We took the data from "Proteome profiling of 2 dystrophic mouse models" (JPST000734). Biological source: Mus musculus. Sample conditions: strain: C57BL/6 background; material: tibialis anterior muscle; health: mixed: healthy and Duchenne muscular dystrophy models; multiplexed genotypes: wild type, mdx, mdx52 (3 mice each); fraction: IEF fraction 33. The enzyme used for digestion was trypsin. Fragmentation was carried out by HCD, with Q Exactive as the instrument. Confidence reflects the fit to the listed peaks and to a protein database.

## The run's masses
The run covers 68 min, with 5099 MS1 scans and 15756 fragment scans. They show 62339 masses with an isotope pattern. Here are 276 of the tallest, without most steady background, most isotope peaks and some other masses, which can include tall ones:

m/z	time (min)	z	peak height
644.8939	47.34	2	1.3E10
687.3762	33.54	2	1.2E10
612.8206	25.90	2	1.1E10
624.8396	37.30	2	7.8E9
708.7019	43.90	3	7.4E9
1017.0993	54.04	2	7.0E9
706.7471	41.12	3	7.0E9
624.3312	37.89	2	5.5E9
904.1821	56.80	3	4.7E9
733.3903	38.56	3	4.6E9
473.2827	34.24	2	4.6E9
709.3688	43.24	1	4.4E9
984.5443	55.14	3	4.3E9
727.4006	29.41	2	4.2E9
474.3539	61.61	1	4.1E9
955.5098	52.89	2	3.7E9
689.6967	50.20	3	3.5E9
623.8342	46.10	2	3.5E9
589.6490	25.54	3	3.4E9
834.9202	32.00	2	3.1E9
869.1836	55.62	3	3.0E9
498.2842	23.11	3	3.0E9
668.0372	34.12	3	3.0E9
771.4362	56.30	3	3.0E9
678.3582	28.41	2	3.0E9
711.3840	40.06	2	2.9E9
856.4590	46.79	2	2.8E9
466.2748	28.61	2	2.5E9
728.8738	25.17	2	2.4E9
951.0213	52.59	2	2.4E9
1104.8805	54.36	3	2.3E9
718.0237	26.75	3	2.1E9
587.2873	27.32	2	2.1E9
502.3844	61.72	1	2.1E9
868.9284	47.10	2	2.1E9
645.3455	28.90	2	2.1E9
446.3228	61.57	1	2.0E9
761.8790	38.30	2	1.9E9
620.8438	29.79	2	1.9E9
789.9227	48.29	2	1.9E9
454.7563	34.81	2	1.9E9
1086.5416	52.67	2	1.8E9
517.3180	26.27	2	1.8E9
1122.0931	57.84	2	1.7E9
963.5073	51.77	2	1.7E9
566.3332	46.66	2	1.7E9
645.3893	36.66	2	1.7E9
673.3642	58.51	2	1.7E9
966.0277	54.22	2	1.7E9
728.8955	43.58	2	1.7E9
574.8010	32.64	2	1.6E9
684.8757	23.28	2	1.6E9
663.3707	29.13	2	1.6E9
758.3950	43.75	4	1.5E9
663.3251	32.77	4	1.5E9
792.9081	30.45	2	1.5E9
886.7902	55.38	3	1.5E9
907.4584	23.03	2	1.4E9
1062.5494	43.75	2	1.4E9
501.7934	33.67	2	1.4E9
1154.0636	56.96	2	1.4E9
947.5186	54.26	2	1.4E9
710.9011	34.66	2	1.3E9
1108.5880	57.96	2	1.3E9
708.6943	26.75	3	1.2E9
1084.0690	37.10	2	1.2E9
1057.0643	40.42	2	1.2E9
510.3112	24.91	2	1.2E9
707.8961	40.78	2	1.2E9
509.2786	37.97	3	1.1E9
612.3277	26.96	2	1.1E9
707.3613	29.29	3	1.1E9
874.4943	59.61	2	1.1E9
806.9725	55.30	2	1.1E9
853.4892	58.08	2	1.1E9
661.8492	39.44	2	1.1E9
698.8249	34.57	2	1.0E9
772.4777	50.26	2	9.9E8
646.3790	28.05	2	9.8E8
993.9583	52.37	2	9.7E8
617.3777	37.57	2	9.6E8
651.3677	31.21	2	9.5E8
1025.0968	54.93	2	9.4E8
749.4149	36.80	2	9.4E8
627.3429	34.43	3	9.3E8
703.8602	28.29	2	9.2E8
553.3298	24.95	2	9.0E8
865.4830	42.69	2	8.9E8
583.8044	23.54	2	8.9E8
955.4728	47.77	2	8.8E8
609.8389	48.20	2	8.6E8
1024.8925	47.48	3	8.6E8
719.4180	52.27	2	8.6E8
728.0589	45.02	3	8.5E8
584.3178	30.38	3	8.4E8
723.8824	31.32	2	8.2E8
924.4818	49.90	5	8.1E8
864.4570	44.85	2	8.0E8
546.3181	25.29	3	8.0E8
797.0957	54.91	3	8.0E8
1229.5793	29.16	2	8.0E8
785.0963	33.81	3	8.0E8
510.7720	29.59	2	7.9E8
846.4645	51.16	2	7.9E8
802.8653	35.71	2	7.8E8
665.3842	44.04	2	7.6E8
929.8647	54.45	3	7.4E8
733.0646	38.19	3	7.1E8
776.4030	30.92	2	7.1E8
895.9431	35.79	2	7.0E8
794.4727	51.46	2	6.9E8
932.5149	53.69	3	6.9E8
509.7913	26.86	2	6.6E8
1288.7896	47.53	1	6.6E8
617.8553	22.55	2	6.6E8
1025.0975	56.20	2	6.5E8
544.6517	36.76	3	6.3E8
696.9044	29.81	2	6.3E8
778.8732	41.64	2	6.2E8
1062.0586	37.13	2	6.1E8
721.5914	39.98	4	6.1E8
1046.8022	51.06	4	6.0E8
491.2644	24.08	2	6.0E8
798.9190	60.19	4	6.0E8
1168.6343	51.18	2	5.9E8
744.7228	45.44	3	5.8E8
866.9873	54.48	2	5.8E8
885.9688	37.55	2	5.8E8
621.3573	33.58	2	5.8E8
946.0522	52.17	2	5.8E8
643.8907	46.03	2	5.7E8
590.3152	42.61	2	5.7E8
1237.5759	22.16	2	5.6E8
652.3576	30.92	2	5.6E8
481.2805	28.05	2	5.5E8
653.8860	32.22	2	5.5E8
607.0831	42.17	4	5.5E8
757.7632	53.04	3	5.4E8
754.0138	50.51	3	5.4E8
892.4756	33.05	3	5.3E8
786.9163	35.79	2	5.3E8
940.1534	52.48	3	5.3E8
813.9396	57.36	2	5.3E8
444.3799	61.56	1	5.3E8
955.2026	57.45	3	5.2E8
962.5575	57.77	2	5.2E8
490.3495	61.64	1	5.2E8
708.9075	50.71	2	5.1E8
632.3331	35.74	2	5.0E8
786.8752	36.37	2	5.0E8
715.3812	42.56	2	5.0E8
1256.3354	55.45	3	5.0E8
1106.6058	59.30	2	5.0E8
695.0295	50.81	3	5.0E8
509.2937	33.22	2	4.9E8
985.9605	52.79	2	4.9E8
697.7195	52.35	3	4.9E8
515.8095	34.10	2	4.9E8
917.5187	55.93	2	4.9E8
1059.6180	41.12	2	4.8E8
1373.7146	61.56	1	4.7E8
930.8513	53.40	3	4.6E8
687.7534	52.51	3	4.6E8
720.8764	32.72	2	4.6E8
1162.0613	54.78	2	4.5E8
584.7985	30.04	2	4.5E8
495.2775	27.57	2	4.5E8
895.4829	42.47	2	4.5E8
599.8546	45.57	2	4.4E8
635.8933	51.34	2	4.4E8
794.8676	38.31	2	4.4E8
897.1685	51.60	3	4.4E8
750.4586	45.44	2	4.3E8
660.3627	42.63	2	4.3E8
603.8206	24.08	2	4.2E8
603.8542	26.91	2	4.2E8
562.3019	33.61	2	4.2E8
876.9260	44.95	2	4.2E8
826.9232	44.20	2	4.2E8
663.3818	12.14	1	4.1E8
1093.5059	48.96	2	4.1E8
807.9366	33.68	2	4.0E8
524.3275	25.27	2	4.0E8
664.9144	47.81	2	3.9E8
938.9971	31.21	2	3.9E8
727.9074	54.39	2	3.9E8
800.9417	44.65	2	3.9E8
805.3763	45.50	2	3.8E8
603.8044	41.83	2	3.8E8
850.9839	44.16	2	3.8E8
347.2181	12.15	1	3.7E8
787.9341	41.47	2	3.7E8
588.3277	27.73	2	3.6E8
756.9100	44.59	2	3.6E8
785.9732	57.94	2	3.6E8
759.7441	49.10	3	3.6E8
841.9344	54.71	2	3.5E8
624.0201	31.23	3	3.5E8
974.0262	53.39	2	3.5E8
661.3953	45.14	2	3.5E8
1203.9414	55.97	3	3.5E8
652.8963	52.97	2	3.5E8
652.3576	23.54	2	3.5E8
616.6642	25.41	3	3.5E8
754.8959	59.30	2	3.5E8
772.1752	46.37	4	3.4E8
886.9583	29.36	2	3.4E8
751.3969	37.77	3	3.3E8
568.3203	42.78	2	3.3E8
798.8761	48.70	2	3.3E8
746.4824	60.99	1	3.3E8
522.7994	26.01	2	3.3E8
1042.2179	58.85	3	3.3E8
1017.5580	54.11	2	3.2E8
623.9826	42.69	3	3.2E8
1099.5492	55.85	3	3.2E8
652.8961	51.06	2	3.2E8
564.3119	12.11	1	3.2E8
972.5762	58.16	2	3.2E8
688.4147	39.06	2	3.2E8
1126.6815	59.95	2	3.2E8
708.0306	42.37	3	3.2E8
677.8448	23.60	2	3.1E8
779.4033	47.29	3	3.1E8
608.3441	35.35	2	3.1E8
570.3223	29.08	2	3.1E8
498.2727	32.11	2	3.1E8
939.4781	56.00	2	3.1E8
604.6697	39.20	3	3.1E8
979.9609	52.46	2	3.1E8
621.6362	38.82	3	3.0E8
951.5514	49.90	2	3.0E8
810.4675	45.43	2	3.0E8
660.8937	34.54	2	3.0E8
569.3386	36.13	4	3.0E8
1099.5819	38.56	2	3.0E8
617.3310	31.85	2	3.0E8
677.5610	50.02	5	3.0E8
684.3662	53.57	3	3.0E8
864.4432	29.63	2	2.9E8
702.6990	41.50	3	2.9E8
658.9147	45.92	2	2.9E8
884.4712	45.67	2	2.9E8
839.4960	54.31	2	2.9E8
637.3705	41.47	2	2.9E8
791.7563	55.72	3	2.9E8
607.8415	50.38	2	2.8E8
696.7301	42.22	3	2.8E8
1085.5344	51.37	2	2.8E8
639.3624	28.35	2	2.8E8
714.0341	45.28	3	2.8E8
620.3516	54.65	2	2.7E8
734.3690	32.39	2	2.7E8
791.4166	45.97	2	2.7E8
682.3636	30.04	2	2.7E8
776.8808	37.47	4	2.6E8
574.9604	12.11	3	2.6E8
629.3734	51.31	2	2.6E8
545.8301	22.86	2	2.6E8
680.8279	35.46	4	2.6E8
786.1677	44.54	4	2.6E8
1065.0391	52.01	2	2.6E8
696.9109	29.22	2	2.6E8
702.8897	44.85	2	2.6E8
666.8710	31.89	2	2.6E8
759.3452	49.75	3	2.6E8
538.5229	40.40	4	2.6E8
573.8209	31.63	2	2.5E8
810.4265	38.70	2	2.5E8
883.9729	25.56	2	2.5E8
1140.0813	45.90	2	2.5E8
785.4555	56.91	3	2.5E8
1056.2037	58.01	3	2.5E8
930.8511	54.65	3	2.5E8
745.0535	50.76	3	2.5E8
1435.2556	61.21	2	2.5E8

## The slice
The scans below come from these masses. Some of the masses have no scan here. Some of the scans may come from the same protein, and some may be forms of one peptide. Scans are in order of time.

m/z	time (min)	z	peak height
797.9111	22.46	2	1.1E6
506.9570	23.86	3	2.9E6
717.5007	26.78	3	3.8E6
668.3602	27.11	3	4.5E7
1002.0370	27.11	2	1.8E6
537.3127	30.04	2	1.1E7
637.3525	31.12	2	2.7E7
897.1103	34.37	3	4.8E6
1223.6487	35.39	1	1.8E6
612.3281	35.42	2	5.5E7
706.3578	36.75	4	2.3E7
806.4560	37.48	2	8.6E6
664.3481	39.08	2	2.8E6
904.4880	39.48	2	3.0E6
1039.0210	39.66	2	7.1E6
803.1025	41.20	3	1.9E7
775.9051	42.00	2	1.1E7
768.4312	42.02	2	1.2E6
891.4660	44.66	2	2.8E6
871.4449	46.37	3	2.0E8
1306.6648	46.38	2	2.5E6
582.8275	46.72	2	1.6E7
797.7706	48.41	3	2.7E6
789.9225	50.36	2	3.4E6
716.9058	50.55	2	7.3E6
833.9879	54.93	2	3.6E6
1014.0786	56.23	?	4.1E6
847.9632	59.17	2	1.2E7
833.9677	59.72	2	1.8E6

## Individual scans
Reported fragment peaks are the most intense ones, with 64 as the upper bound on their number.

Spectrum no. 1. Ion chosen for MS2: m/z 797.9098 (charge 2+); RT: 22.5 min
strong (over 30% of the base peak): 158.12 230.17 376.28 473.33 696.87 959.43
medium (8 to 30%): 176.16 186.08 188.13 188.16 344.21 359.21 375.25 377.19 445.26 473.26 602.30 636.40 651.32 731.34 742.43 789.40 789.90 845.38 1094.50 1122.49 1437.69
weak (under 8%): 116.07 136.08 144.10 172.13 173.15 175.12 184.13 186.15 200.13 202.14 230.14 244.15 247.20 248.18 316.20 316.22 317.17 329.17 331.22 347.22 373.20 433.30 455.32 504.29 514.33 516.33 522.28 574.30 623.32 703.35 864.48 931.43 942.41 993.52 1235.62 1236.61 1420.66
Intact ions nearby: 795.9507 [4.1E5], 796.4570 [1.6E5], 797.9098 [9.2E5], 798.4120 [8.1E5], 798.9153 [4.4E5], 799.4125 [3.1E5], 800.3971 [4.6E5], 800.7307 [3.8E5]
Best hit: [+229.1629]-NEEENNYPK[+229.1629] (confidence 99%)
What each peak is: 230.17 = cleaved tag; 473.33 = y2; 376.28 = y1; 959.43 = b6; 473.26 = b2; 344.21 = b1; 602.30 = b3; 789.90 = prec-NH3^2 isotope; 731.34 = b4; 789.40 = prec-NH3^2; 845.38 = b5; 445.26 = a2; 1122.49 = b7; 636.40 = y3; 1094.50 = a7; 136.08 = imm(Y); 574.30 = a3; 316.22 = a1; 942.41 = b6-NH3; 864.48 = y5; 993.52 = y6; 931.43 = a6; 703.35 = a4; 455.32 = y2-H2O

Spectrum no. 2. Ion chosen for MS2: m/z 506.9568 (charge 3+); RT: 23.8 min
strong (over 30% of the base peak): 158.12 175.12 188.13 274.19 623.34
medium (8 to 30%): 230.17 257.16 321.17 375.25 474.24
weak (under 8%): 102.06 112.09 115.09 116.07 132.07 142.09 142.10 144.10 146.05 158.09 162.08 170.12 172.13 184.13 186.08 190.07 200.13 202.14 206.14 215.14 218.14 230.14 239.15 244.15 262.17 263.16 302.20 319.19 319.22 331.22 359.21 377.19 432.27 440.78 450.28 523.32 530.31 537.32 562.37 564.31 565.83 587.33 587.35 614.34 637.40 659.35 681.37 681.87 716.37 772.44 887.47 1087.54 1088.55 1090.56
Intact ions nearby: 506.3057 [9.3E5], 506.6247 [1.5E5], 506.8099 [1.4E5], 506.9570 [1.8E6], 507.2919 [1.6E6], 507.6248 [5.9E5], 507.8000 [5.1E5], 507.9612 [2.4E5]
Best hit: [+229.1629]-EDIEK[+229.1629]GDVR (confidence 99%)
What each peak is: 274.19 = y2; 623.34 = b7^2; 175.12 = y1; 474.24 = b2; 230.17 = cleaved tag; 257.16 = y2-NH3; 158.09 = y1-NH3; 359.21 = b1; 716.37 = b4; 530.31 = K[+229.1629]GD internal; 331.22 = a1; 523.32 = y7^2; 112.09 = imm(R-NH3); 659.35 = EK[+229.1629]GD internal; 565.83 = b6^2; 537.32 = b5^2; 102.06 = imm(E); 587.33 = b3; 614.34 = b7-H2O^2

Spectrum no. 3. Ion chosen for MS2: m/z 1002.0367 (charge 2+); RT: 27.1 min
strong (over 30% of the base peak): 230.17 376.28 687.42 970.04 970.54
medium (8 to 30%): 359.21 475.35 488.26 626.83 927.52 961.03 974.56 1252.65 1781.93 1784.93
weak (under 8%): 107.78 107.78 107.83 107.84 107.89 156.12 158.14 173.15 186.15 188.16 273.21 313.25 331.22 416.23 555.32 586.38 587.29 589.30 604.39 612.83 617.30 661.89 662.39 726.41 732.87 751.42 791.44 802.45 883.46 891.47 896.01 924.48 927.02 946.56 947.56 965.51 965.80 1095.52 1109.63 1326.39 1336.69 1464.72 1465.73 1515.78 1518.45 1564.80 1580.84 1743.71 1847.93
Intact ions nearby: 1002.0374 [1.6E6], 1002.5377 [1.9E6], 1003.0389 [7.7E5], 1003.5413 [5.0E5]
Best hit: [+229.1629]-EEEK[+229.1629]YDM[+15.9949]EVK[+229.1629] (confidence 99%)
What each peak is: 970.54 = prec-CH4SO^2 isotope; 970.04 = prec-CH4SO^2; 230.17 = cleaved tag; 687.42 = y4-CH4SO; 376.28 = y1; 1252.65 = b6; 475.35 = y2; 626.83 = b6^2; 488.26 = b2; 359.21 = b1; 974.56 = b4; 617.30 = b3; 802.45 = y5-CH4SO; 604.39 = y3; 1464.72 = b8-CH4SO; 589.30 = a3; 965.51 = y6-CH4SO; 331.22 = a1; 751.42 = y4; 947.56 = a4 isotope; 586.38 = y3-H2O; 946.56 = a4

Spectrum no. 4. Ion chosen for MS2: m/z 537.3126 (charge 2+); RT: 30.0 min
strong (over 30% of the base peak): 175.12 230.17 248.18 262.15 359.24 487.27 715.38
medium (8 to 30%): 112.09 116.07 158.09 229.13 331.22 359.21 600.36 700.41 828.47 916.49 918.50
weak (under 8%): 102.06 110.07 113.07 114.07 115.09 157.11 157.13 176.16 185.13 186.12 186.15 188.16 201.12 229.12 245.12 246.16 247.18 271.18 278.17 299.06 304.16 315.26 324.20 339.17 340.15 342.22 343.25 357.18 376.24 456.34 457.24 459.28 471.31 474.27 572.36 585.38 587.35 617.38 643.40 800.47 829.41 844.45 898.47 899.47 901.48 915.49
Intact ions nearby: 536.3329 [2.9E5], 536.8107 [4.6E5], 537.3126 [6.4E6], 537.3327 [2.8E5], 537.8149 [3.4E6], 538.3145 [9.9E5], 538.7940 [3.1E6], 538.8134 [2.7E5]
Best hit: [+229.1629]-EQIDLAR (confidence 98%)
What each peak is: 175.12 = y1; 715.38 = b4; 359.24 = y3; 487.27 = b2; 230.17 = cleaved tag; 158.09 = y1-NH3; 359.21 = b1; 828.47 = b5; 331.22 = a1; 229.13 = y2-NH3; 600.36 = b3; 112.09 = imm(R-NH3); 572.36 = a3; 246.16 = y2; 342.22 = y3-NH3; 157.13 = LA-CO internal; 157.11 = y1-H2O; 185.13 = LA internal; 229.12 = ID internal; 459.28 = a2; 474.27 = y4; 587.35 = y5; 457.24 = y4-NH3; 102.06 = imm(E); 201.12 = ID-CO internal; 357.18 = QID internal; 800.47 = a5

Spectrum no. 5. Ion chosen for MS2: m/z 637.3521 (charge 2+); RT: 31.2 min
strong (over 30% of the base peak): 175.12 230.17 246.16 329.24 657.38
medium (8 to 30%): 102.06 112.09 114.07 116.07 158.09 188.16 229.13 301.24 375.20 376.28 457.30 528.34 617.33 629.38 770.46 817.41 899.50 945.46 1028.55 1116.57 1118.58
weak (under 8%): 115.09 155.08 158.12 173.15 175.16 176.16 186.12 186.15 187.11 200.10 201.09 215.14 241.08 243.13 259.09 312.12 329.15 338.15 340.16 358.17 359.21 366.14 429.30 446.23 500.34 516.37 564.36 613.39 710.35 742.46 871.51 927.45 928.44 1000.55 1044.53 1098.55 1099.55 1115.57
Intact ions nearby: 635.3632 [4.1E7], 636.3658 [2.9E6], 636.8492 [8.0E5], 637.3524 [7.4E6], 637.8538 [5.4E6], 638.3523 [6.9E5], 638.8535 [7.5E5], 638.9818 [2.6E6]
Best hit: [+229.1629]-VQAELEEAR (confidence 99%)
What each peak is: 230.17 = cleaved tag; 246.16 = y2; 657.38 = b4; 175.12 = y1; 329.24 = b1; 457.30 = b2; 301.24 = a1; 899.50 = b6; 158.09 = y1-NH3; 528.34 = b3; 770.46 = b5; 617.33 = y5; 375.20 = y3; 229.13 = y2-NH3; 102.06 = imm(E); 945.46 = y8; 1028.55 = b7; 817.41 = y7; 629.38 = a4; 112.09 = imm(R-NH3); 928.44 = y8-NH3; 927.45 = y8-H2O; 243.13 = EL internal; 241.08 = EE-H2O internal; 500.34 = a3; 871.51 = a6; 329.15 = QAE internal; 259.09 = EE internal; 200.10 = QA internal; 1000.55 = a7; 201.09 = AE internal; 358.17 = y3-NH3; 429.30 = a2; 742.46 = a5; 215.14 = EL-CO internal

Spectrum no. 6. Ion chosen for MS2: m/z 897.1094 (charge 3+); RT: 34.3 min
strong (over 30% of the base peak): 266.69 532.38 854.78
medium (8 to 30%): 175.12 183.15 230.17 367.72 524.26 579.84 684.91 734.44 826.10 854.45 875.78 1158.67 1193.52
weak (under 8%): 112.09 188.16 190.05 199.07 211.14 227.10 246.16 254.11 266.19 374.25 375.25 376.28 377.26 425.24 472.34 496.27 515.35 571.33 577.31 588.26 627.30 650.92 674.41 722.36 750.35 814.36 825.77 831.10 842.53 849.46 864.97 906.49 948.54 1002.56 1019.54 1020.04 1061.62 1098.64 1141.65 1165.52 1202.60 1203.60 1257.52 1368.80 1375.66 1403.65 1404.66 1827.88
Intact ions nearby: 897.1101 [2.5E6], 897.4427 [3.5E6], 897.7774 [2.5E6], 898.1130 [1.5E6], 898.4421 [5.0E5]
Best hit: [+42.0106]-M[+15.9949]QNRPEM[+15.9949]GSSEPLPIVDSDK[+229.1629]R (confidence 99%)
What each peak is: 266.69 = y2^2; 532.38 = y2; 579.84 = y8^2; 230.17 = cleaved tag; 367.72 = y4^2; 183.15 = PL-CO internal; 1158.67 = y8; 684.91 = y10^2; 734.44 = y4; 175.12 = y1; 875.78 = prec-CH4SO^3; 524.26 = b4-CH4SO; 211.14 = PL internal; 190.05 = b1; 849.46 = y5; 1257.52 = b11-CH4SO; 750.35 = b6-CH4SO; 588.26 = b4; 227.10 = PE internal; 948.54 = y6; 425.24 = y5^2; 1368.80 = y10; 1061.62 = y7; 627.30 = PIVDSD internal; 515.35 = y2-NH3; 112.09 = imm(R-NH3); 1141.65 = y8-NH3; 571.33 = y8-NH3^2; 814.36 = b6; 496.27 = QNRP internal; 864.97 = y14^2; 254.11 = b2-CH4SO

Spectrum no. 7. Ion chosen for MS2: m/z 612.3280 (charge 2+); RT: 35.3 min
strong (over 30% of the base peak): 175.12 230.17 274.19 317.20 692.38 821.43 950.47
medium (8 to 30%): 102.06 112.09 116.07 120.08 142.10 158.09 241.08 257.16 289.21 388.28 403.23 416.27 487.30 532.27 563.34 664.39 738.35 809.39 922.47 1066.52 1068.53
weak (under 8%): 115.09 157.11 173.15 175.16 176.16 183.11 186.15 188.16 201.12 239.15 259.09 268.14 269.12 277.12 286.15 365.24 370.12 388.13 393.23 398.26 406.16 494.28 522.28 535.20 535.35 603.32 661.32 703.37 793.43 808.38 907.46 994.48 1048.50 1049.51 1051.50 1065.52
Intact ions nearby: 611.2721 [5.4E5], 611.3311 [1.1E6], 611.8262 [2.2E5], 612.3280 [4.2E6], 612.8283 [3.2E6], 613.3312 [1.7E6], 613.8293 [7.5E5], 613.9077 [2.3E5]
Best hit: [+229.1629]-SVFEEEVR (confidence 99%)
What each peak is: 274.19 = y2; 175.12 = y1; 230.17 = cleaved tag; 692.38 = b4; 821.43 = b5; 950.47 = b6; 317.20 = b1; 416.27 = b2; 158.09 = y1-NH3; 563.34 = b3; 532.27 = y4; 257.16 = y2-NH3; 102.06 = imm(E); 403.23 = y3; 388.28 = a2; 289.21 = a1; 120.08 = imm(F); 112.09 = imm(R-NH3); 664.39 = a4; 241.08 = EE-H2O internal; 793.43 = a5; 259.09 = EE internal; 808.38 = y6; 907.46 = y7; 277.12 = FE internal; 535.35 = a3; 398.26 = b2-H2O; 157.11 = y1-H2O; 661.32 = y5; 406.16 = FEE internal; 603.32 = prec-H2O^2; 535.20 = FEEE internal; 388.13 = EEE internal; 370.12 = EEE-H2O internal
Likely interfering peptide: [+229.1629]-YETDAIQR [z=2] - 487.30 = y4; 522.28 = b2; 703.37 = y6; 738.35 = b4; 809.39 = b5; 922.47 = b6

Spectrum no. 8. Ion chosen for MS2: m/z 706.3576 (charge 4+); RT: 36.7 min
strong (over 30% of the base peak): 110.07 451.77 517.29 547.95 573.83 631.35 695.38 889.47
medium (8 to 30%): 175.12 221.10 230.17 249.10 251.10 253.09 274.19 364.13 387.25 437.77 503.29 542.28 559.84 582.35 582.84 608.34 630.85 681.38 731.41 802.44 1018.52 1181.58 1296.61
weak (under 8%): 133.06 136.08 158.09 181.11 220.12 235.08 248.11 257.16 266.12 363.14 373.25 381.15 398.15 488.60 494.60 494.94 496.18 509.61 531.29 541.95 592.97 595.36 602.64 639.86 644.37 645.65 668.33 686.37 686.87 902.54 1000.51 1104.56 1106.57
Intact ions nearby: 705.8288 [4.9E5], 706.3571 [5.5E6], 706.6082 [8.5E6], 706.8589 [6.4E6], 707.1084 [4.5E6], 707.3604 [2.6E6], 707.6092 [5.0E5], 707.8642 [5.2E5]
Best hit: [+229.1629]-GK[+229.1629]EEMLN[+0.9840]QHDYESASLQEVR (confidence 90%) or [+229.1629]-GK[+229.1629]EEMLNQ[+0.9840]HDYESASLQEVR (confidence 10%)
These differ only in where the modification sits.
What each peak is for the first candidate: 631.35 = b7^2; 110.07 = imm(H); 695.38 = b8^2; 451.77 = b4^2; 517.29 = b5^2; 573.83 = b6^2; 889.47 = y8; 547.95 = b10^3; 253.09 = HD internal; 274.19 = y2; 175.12 = y1; 731.41 = y6; 1018.52 = y9; 1181.58 = y10; 230.17 = cleaved tag; 387.25 = b3^2; 802.44 = y7; 1296.61 = y11; 136.08 = imm(Y); 381.15 = N[+0.9840]QH internal; 644.37 = y5; 531.29 = y4; 509.61 = b9^3; 686.87 = b8-NH3^2; 158.09 = y1-NH3; 686.37 = b8-H2O^2; 1000.51 = y9-H2O; 257.16 = y2-NH3; 266.12 = QH internal; 496.18 = N[+0.9840]QHD internal; 902.54 = b4

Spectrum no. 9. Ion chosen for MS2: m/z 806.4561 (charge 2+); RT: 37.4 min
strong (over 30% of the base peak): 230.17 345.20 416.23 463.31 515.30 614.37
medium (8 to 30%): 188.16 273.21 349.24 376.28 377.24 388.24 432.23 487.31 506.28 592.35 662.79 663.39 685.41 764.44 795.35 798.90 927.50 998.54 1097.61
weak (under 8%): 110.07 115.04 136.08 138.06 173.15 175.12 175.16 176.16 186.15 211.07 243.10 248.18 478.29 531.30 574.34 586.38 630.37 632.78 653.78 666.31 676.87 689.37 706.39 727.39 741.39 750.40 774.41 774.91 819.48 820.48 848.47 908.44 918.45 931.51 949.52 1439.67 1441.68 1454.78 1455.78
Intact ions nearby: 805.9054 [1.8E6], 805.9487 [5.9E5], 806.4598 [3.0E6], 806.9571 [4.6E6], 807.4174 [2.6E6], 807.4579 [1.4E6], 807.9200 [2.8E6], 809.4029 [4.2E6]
Best hit: [+229.1629]-DAVVAYTAESK[+229.1629] (confidence 99%)
What each peak is: 230.17 = cleaved tag; 515.30 = b3; 416.23 = b2; 345.20 = b1; 614.37 = b4; 463.31 = y2; 685.41 = b5; 376.28 = y1; 487.31 = a3; 388.24 = a2; 764.44 = y5; 592.35 = y3; 998.54 = y7; 927.50 = y6; 663.39 = y4; 1097.61 = y8; 848.47 = b6; 586.38 = a4; 136.08 = imm(Y); 574.34 = y3-H2O; 820.48 = a6; 931.51 = b7-H2O; 949.52 = b7

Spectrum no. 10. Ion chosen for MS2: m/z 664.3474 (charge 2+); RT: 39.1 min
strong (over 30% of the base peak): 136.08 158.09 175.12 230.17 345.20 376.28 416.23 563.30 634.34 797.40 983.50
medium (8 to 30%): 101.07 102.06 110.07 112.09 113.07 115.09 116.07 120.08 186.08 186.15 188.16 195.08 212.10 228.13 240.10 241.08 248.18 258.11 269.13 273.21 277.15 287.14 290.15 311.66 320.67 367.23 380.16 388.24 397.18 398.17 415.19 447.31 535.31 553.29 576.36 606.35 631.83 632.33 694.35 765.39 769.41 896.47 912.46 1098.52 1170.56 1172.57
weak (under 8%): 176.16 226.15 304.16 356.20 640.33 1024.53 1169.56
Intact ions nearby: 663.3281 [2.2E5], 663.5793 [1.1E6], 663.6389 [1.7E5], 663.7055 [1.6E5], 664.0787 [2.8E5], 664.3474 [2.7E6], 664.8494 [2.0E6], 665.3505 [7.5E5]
Best hit: [+229.1629]-DAFAYVQER (confidence 99%)
What each peak is: 175.12 = y1; 634.34 = b4; 230.17 = cleaved tag; 345.20 = b1; 797.40 = b5; 136.08 = imm(Y); 983.50 = y8; 563.30 = b3; 416.23 = b2; 158.09 = y1-NH3; 896.47 = b6; 120.08 = imm(F); 102.06 = imm(E); 290.15 = AFA internal; 112.09 = imm(R-NH3); 101.07 = imm(Q); 388.24 = a2; 769.41 = a5; 535.31 = a3; 240.10 = QE-H2O internal; 765.39 = y6; 912.46 = y7; 287.14 = y2-NH3; 415.19 = y3-NH3; 258.11 = QE internal; 606.35 = a4; 694.35 = y5; 228.13 = VQ internal; 1024.53 = b7; 304.16 = y2

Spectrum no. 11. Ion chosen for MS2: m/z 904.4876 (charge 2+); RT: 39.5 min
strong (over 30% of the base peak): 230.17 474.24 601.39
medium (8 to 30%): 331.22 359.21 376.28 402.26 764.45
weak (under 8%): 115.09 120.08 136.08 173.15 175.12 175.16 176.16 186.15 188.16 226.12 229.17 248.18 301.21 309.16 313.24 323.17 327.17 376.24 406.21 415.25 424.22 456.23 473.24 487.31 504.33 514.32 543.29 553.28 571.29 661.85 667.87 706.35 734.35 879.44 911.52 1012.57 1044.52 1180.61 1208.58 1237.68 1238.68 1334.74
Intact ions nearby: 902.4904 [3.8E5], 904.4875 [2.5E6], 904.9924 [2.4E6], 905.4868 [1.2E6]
Best hit: [+229.1629]-EDPPQTFYPQK[+229.1629] (confidence 99%)
What each peak is: 474.24 = b2; 601.39 = y3; 230.17 = cleaved tag; 359.21 = b1; 376.28 = y1; 331.22 = a1; 764.45 = y4; 1334.74 = y9; 571.29 = b3; 226.12 = PQ internal; 456.23 = b2-H2O; 323.17 = PPQ internal; 734.35 = PPQTFY internal; 136.08 = imm(Y); 424.22 = PPQT internal; 504.33 = y2; 667.87 = y9^2; 120.08 = imm(F); 911.52 = y5; 1044.52 = b7; 1238.68 = y8 isotope; 1237.68 = y8; 309.16 = PQT-H2O internal; 543.29 = a3; 487.31 = y2-NH3; 1012.57 = y6; 553.28 = b3-H2O; 879.44 = b6-H2O; 327.17 = PQT internal

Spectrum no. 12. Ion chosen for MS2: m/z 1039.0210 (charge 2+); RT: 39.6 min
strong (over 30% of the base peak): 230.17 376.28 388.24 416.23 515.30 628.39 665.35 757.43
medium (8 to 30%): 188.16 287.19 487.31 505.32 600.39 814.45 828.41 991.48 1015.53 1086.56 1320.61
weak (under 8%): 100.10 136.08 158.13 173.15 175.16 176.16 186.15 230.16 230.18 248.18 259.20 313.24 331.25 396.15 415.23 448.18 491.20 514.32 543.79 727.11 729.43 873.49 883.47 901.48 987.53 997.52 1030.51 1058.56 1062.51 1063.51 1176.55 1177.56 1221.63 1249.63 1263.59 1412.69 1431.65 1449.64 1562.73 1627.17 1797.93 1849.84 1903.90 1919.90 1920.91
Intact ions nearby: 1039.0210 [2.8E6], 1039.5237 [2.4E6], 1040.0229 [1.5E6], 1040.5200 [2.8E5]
Best hit: [+229.1629]-GEVLEGSNAYYC[+57.0215]EK[+229.1629] (confidence 99%)
What each peak is: 416.23 = b2; 230.17 = cleaved tag; 515.30 = b3; 376.28 = y1; 628.39 = b4; 388.24 = a2; 665.35 = y3; 757.43 = b5; 487.31 = a3; 828.41 = y4; 287.19 = b1; 505.32 = y2; 1320.61 = y9; 1015.53 = b8; 814.45 = b6; 600.39 = a4; 1086.56 = b9; 991.48 = y5; 729.43 = a5; 259.20 = a1; 136.08 = imm(Y); 1249.63 = b10; 1030.51 = prec-NH3^2; 1063.51 = y6 isotope; 1062.51 = y6; 873.49 = a7; 901.48 = b7; 997.52 = b8-H2O; 1412.69 = b11; 1263.59 = y8; 1449.64 = y10; 1058.56 = a9; 1177.56 = y7 isotope; 1562.73 = y11; 1221.63 = a10; 987.53 = a8; 883.47 = b7-H2O; 1431.65 = y10-H2O; 1176.55 = y7

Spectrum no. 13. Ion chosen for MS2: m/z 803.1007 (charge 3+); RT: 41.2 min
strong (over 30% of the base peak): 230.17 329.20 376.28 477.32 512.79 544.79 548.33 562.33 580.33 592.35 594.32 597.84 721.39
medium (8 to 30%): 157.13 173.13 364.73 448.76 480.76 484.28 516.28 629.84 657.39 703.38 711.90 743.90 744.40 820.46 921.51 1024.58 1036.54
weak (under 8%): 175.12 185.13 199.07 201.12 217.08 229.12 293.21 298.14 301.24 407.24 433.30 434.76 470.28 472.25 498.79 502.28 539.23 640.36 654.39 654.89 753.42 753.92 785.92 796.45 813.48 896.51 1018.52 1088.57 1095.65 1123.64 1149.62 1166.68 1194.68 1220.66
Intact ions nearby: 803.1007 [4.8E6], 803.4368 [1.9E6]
Best hit: [+229.1629]-VRGDVGM[+15.9949]AGVAIDTVEDTK[+229.1629] (confidence 99%)
What each peak is: 477.32 = y2; 230.17 = cleaved tag; 721.39 = y4; 544.79 = b9^2; 376.28 = y1; 594.32 = b10^2; 592.35 = y3; 329.20 = b4^2; 629.84 = b11^2; 1036.54 = y7; 921.51 = y6; 820.46 = y5; 1024.58 = b9-CH4SO; 657.39 = b4; 480.76 = b7^2; 703.38 = y4-H2O; 173.13 = TV-CO internal; 744.40 = b13^2 isotope; 157.13 = AI-CO internal; 516.28 = b8^2; 743.90 = b13^2; 1194.68 = b11-CH4SO; 229.12 = ID internal; 896.51 = b7-CH4SO; 796.45 = b6-NH3; 201.12 = TV internal; 1088.57 = b9; 301.24 = a1; 217.08 = DT internal; 640.36 = b4-NH3; 407.24 = b6^2; 1149.62 = y8; 185.13 = AI internal; 472.25 = b7-NH3^2; 1018.52 = y7-H2O; 1123.64 = b10-CH4SO; 1220.66 = y9; 199.07 = DT-H2O internal; 813.48 = b6

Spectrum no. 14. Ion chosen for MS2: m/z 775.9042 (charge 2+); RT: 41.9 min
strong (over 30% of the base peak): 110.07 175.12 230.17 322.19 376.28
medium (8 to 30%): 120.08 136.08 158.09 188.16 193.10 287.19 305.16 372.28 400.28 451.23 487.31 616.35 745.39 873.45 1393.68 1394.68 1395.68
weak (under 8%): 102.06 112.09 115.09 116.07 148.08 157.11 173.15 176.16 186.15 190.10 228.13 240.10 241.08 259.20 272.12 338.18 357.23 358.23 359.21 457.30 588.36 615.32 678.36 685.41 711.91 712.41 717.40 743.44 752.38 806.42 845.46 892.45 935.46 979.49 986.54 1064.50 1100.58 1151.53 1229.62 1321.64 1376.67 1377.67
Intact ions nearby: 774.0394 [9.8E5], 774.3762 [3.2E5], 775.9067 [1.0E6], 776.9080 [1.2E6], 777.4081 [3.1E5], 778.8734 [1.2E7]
Best hit: [+229.1629]-GLSQ[+0.9840]EQLNEFR (confidence 99%)
What each peak is: 230.17 = cleaved tag; 322.19 = y2; 175.12 = y1; 287.19 = b1; 873.45 = b6; 120.08 = imm(F); 158.09 = y1-NH3; 616.35 = b4; 487.31 = b3; 400.28 = b2; 745.39 = b5; 451.23 = y3; 305.16 = y2-NH3; 372.28 = a2; 259.20 = a1; 102.06 = imm(E); 112.09 = imm(R-NH3); 588.36 = a4; 1100.58 = b8; 845.46 = a6; 1229.62 = b9; 717.40 = a5; 986.54 = b7; 157.11 = y1-H2O; 935.46 = y7; 1064.50 = y8; 806.42 = y6; 678.36 = y5; 1151.53 = y9; 228.13 = LN internal

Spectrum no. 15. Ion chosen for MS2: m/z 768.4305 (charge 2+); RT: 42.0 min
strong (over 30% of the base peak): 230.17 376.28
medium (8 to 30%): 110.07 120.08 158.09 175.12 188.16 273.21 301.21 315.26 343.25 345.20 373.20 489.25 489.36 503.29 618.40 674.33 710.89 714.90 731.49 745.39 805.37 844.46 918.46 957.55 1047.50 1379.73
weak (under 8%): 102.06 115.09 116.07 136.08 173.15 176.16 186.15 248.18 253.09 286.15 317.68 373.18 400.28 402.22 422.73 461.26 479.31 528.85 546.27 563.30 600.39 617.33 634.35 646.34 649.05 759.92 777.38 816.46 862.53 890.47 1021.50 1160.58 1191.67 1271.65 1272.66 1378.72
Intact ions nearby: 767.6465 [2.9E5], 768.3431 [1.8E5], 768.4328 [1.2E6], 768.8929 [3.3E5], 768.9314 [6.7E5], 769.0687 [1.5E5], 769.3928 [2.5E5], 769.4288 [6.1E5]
Best hit: [+229.1629]-DGSGQMLEIK[+229.1629] (confidence 99%)
What each peak is: 230.17 = cleaved tag; 376.28 = y1; 489.36 = y2; 345.20 = b1; 674.33 = b5; 1047.50 = b8; 805.37 = b6; 918.46 = b7; 618.40 = y3; 731.49 = y4; 489.25 = b3; 402.22 = b2; 546.27 = b4; 1191.67 = y9; 759.92 = prec-NH3^2; 646.34 = a5; 102.06 = imm(E); 461.26 = a3; 777.38 = a6; 1160.58 = b9; 890.47 = a7; 862.53 = y5; 600.39 = y3-H2O

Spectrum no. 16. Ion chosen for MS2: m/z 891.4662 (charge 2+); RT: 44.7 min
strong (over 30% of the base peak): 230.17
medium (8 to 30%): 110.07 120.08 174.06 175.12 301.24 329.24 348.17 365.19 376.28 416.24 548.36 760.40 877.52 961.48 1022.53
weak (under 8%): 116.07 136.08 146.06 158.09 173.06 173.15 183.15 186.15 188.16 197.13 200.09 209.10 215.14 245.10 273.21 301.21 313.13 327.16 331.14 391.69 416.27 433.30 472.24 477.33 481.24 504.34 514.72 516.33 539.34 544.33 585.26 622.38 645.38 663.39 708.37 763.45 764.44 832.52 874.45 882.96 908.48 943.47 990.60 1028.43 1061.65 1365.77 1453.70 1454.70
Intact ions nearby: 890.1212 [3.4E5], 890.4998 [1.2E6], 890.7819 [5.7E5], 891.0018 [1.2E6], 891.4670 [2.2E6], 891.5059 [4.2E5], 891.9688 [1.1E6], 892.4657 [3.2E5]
Best hit: [+229.1629]-VSQTDNSITLEW[+3.9949]R (confidence 90%)
What each peak is: 230.17 = cleaved tag; 329.24 = b1; 365.19 = y2; 301.24 = a1; 175.12 = y1; 760.40 = b5; 348.17 = y2-NH3; 1022.53 = y8; 961.48 = b7; 416.27 = b2; 544.33 = b3; 158.09 = y1-NH3; 1454.70 = y12 isotope; 882.96 = prec-NH3^2; 874.45 = b6; 1453.70 = y12; 943.47 = b7-H2O; 708.37 = y5; 516.33 = a3; 645.38 = b4; 908.48 = y7

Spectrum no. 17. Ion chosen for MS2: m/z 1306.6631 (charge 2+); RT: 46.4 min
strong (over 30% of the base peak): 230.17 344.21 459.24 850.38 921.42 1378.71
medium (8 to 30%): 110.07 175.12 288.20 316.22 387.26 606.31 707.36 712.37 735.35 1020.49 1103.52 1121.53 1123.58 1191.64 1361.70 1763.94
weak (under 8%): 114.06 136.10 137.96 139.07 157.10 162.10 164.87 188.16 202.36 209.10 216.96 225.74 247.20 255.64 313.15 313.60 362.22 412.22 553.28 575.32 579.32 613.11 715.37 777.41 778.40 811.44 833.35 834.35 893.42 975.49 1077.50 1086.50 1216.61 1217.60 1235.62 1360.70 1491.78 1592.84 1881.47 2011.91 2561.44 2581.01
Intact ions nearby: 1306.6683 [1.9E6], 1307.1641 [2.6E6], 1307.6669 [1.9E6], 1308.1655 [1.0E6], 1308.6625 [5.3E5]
Best hit: [+229.1629]-NDFEDAVTIPSAPTNVHASEIR (confidence 99%)
What each peak is: 850.38 = b5; 459.24 = b2; 921.42 = b6; 1378.71 = y13; 230.17 = cleaved tag; 344.21 = b1; 1103.52 = b8-H2O; 735.35 = b4; 1020.49 = b7; 606.31 = b3; 288.20 = y2; 175.12 = y1; 1123.58 = y10; 1121.53 = b8; 707.36 = a4; 316.22 = a1; 712.37 = y6; 110.07 = imm(H); 1592.84 = y15; 893.42 = a6; 1491.78 = y14; 575.32 = y5; 412.22 = PTNV internal; 209.10 = HA internal; 1360.70 = y13-H2O; 1217.60 = b9-H2O isotope; 313.15 = PTN internal; 811.44 = y7; 1216.61 = b9-H2O; 833.35 = b5-NH3

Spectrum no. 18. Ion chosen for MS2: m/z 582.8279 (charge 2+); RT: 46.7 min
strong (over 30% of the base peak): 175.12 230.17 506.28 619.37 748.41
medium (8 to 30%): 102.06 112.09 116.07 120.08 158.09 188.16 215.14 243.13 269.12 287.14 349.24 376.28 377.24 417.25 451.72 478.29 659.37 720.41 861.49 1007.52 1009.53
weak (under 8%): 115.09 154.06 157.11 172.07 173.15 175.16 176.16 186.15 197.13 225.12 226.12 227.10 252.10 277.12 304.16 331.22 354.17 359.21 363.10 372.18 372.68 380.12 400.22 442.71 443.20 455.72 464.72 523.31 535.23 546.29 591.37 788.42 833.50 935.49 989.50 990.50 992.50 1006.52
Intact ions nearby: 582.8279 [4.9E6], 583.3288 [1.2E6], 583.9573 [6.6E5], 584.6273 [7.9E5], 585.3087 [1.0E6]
Best hit: [+229.1629]-FELEIER (confidence 50%) or [+229.1629]-FEIEIER (confidence 50%)
The sequence fits with Ile and with Leu.
What each peak is for the first candidate: 175.12 = y1; 748.41 = b4; 230.17 = cleaved tag; 506.28 = b2; 619.37 = b3; 417.25 = y3; 158.09 = y1-NH3; 659.37 = y5; 377.24 = b1; 102.06 = imm(E); 243.13 = EL internal; 720.41 = a4; 861.49 = b5; 478.29 = a2; 112.09 = imm(R-NH3); 349.24 = a1; 287.14 = y2-NH3; 120.08 = imm(F); 215.14 = EL-CO internal; 591.37 = a3; 788.42 = y6; 304.16 = y2; 157.11 = y1-H2O; 225.12 = EL-H2O internal; 400.22 = y3-NH3; 833.50 = a5; 372.18 = ELE internal; 546.29 = y4; 354.17 = ELE-H2O internal

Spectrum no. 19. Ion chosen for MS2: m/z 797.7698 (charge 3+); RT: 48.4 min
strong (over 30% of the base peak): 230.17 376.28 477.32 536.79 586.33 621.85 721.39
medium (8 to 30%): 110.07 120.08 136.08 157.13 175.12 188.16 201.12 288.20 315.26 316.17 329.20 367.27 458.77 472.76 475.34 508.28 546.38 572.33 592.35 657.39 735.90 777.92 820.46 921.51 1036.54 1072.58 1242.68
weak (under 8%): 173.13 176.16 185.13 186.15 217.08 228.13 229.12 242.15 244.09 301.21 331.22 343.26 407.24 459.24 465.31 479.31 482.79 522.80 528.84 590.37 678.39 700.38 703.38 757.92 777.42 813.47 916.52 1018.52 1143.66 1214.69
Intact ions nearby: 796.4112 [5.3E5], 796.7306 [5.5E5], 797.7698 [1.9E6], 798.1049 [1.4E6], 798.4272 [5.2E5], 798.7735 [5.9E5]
Relative to scan 13, the neutral mass is about 15.99 Da lighter. Recurring here: that scan's b6^2, y1, y2, y3, y4, y5, y6 and y7. Moved by the same mass, divided by the ion's charge: scan 13's b7^2 to 472.76, b8^2 to 508.28, b9 to 1072.58, b9^2 to 536.79, b10^2 to 586.33.
Best hit: [+229.1629]-VRGDVGMAGVAIDTVEDTK[+229.1629] (confidence 99%)
What each peak is: 230.17 = cleaved tag; 536.79 = b9^2; 477.32 = y2; 586.33 = b10^2; 621.85 = b11^2; 376.28 = y1; 721.39 = y4; 1072.58 = b9; 592.35 = y3; 329.20 = b4^2; 735.90 = b13^2; 508.28 = b8^2; 472.76 = b7^2; 921.51 = y6; 1036.54 = y7; 657.39 = b4; 820.46 = y5; 157.13 = AI-CO internal; 1242.68 = b11; 201.12 = TV internal; 777.92 = b14-H2O^2 isotope; 703.38 = y4-H2O; 173.13 = TV-CO internal; 229.12 = ID internal; 1214.69 = a11; 407.24 = b6^2; 678.39 = b12^2; 777.42 = b14-H2O^2; 228.13 = AGV internal; 217.08 = DT internal; 813.47 = b6; 185.13 = AI internal; 1018.52 = y7-H2O

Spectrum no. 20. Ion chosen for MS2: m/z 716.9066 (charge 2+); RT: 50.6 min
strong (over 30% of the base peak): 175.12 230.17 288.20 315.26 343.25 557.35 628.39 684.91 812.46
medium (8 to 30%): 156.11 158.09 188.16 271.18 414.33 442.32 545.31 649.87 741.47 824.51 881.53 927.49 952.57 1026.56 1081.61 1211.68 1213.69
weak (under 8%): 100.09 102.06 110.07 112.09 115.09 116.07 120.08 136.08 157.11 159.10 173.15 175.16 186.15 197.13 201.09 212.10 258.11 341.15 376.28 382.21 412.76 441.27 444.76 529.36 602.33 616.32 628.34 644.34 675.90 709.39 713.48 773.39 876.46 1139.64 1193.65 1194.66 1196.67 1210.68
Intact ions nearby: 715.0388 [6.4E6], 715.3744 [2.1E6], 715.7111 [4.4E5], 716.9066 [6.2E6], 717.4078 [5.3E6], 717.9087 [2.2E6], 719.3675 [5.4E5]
Best hit: [+229.1629]-LVDALM[+15.9949]GAEIR (confidence 99%)
What each peak is: 230.17 = cleaved tag; 684.91 = prec-CH4SO^2; 288.20 = y2; 557.35 = b3; 812.46 = y8-CH4SO; 343.25 = b1; 175.12 = y1; 315.26 = a1; 628.39 = b4; 741.47 = b5; 442.32 = b2; 1026.56 = y10-CH4SO; 1081.61 = b9-CH4SO; 927.49 = y9-CH4SO; 158.09 = y1-NH3; 414.33 = a2; 271.18 = y2-NH3; 952.57 = b8-CH4SO; 881.53 = b7-CH4SO; 824.51 = b6-CH4SO; 545.31 = y5; 713.48 = a5; 628.34 = y6-CH4SO; 529.36 = a3; 112.09 = imm(R-NH3); 258.11 = GAE internal; 102.06 = imm(E); 157.11 = y1-H2O; 201.09 = AE internal; 876.46 = y8

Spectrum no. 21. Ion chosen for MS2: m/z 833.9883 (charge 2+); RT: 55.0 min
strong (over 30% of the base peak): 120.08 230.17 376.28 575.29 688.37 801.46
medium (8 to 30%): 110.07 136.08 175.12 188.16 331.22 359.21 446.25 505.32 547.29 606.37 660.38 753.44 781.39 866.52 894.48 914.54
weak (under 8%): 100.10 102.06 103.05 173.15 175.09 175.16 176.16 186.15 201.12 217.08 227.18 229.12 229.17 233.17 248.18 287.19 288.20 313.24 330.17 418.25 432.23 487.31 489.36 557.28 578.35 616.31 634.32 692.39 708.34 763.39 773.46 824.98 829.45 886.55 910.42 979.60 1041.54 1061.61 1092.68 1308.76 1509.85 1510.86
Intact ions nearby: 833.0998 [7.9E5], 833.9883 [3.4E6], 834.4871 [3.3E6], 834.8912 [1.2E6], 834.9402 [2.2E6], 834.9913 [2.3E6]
Best hit: [+229.1629]-ESELLLFTEK[+229.1629] (confidence 99%)
What each peak is: 230.17 = cleaved tag; 376.28 = y1; 575.29 = b3; 688.37 = b4; 120.08 = imm(F); 801.46 = b5; 914.54 = b6; 359.21 = b1; 606.37 = y3; 753.44 = y4; 331.22 = a1; 547.29 = a3; 866.52 = y5; 505.32 = y2; 446.25 = b2; 660.38 = a4; 979.60 = y6; 773.46 = a5; 418.25 = a2; 1061.61 = b7; 1092.68 = y7; 330.17 = SEL internal; 1308.76 = y9; 102.06 = imm(E); 217.08 = SE internal; 824.98 = prec-H2O^2; 487.31 = y2-H2O; 227.18 = LL internal; 886.55 = a6; 557.28 = b3-H2O

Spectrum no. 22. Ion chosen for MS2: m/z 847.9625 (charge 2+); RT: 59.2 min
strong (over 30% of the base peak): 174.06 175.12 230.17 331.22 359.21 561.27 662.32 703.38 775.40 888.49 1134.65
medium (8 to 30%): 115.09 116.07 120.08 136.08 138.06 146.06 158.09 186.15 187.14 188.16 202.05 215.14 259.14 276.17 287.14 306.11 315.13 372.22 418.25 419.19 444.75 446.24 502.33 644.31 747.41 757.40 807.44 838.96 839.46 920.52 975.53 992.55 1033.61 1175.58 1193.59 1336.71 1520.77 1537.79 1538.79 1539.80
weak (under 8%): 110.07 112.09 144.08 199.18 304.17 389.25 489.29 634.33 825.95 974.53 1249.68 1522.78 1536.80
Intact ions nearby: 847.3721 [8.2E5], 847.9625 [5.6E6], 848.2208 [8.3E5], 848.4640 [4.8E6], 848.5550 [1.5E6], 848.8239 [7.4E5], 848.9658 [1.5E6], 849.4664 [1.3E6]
Best hit: [+229.1629]-ESDTLLSW[+31.9898]ILTR (confidence 90%)
What each peak is: 561.27 = b3; 230.17 = cleaved tag; 703.38 = y5-NH3; 775.40 = b5; 175.12 = y1; 359.21 = b1; 662.32 = b4; 331.22 = a1; 1134.65 = y9; 888.49 = b6; 158.09 = y1-NH3; 1336.71 = y11; 1193.59 = b8; 306.11 = SW[+31.9898] internal; 446.24 = b2; 259.14 = y2-NH3; 839.46 = prec-H2O^2 isotope; 975.53 = b7; 747.41 = a5; 838.96 = prec-H2O^2; 372.22 = y3-NH3; 215.14 = TL internal; 419.19 = LSW[+31.9898] internal; 807.44 = y6; 418.25 = a2; 1175.58 = b8-H2O; 187.14 = TL-CO internal; 276.17 = y2; 920.52 = y7; 1033.61 = y8; 502.33 = y4; 757.40 = b5-H2O; 644.31 = b4-H2O; 112.09 = imm(R-NH3); 634.33 = a4; 389.25 = y3; 1249.68 = y10

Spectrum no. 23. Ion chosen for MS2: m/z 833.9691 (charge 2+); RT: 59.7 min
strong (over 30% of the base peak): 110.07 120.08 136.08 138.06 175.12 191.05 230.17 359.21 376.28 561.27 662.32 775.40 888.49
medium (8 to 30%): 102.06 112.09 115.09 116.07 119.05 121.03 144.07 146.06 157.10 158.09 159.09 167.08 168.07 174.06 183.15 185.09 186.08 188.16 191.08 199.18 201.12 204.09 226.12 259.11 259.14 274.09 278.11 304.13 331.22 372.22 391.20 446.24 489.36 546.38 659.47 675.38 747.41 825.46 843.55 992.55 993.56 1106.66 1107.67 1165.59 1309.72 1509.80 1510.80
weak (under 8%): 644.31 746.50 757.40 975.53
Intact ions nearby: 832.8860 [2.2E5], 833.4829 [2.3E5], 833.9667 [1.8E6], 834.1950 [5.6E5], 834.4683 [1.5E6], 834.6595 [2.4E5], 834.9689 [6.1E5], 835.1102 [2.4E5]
Against scan 22, this peptide measures about 27.99 Da lighter. The peaks in common include scan 22's b1, b2, b3, b4, b5, b6, b7 and y1. Moved by the same mass: that scan's b8 to 1165.59, y9 to 1106.66.
Best hit: [+229.1629]-ESDTLLSW[+3.9949]ILTR (confidence 90%)
What each peak is: 230.17 = cleaved tag; 561.27 = b3; 175.12 = y1; 775.40 = b5; 359.21 = b1; 662.32 = b4; 888.49 = b6; 1107.67 = y9 isotope; 331.22 = a1; 1106.66 = y9; 159.09 = imm(W); 675.38 = y5-NH3; 158.09 = y1-NH3; 391.20 = LSW[+3.9949] internal; 112.09 = imm(R-NH3); 259.14 = y2-NH3; 747.41 = a5; 446.24 = b2; 372.22 = y3-NH3; 102.06 = imm(E); 1165.59 = b8; 975.53 = b7; 644.31 = b4-H2O; 757.40 = b5-H2O

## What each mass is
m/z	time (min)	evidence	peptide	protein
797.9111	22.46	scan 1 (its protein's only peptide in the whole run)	[+229.1629]-NEEENNYPK[+229.1629]	Mndal (rests on one peptide)
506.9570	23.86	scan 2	[+229.1629]-EDIEK[+229.1629]GDVR	Xirp2
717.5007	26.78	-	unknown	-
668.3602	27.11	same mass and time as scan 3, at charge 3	[+229.1629]-EEEK[+229.1629]YDM[+15.9949]EVK[+229.1629]	Tnni2
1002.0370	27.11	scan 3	[+229.1629]-EEEK[+229.1629]YDM[+15.9949]EVK[+229.1629]	Tnni2
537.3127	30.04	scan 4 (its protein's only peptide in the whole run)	[+229.1629]-EQIDLAR	Ccdc9b (rests on one peptide)
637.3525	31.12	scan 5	[+229.1629]-VQAELEEAR	Lmnb2
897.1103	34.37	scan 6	[+42.0106]-M[+15.9949]QNRPEM[+15.9949]GSSEPLPIVDSDK[+229.1629]R	Mknk1
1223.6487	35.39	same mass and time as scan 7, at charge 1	[+229.1629]-SVFEEEVR	Lmnb2
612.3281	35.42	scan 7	[+229.1629]-SVFEEEVR	Lmnb2
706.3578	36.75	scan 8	[+229.1629]-GK[+229.1629]EEMLN[+0.9840]QHDYESASLQEVR (site uncertain)	Actn3
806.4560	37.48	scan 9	[+229.1629]-DAVVAYTAESK[+229.1629]	Slc12a2
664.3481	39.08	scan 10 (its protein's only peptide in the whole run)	[+229.1629]-DAFAYVQER	Styx (rests on one peptide)
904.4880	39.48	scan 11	[+229.1629]-EDPPQTFYPQK[+229.1629]	Tjp1
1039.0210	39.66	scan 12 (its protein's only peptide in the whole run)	[+229.1629]-GEVLEGSNAYYC[+57.0215]EK[+229.1629]	Usp24 (rests on one peptide)
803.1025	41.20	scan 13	[+229.1629]-VRGDVGM[+15.9949]AGVAIDTVEDTK[+229.1629]	Mmut
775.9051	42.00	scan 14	[+229.1629]-GLSQ[+0.9840]EQLNEFR	Actn3
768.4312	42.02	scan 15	[+229.1629]-DGSGQMLEIK[+229.1629]	Xirp2
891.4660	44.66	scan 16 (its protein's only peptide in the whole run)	[+229.1629]-VSQTDNSITLEW[+3.9949]R	Tnc (rests on one peptide)
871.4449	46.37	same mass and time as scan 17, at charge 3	[+229.1629]-NDFEDAVTIPSAPTNVHASEIR	Myom3
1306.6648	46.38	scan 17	[+229.1629]-NDFEDAVTIPSAPTNVHASEIR	Myom3
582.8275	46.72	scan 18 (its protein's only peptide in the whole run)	[+229.1629]-FELEIER (I or L uncertain)	Myo18b (rests on one peptide)
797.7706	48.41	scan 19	[+229.1629]-VRGDVGMAGVAIDTVEDTK[+229.1629]	Mmut
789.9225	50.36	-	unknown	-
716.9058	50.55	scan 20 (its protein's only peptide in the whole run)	[+229.1629]-LVDALM[+15.9949]GAEIR	Hdac6 (rests on one peptide)
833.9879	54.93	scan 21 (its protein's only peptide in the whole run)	[+229.1629]-ESELLLFTEK[+229.1629]	Ccdc186 (rests on one peptide)
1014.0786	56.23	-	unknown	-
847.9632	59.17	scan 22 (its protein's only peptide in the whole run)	[+229.1629]-ESDTLLSW[+31.9898]ILTR	C2cd2 (rests on one peptide)
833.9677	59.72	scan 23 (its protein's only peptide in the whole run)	[+229.1629]-ESDTLLSW[+3.9949]ILTR	C2cd2 (rests on one peptide)

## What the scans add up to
- Scans 2 and 15: 2 peptides of Xin actin-binding repeat-containing protein 2 (Xirp2, Q4U4S6). These scans cover residues 517-526 and 531-539 of its 3784 residues.
- Scans 5 and 7: 2 peptides of Lamin-B2 (Lmnb2, P21619). These scans cover residues 102-110 and 202-209 of its 596 residues.
- Scans 8 and 14: 2 peptides of Alpha-actinin-3 (Actn3, O88990). These scans cover residues 425-444 and 755-765 of its 900 residues.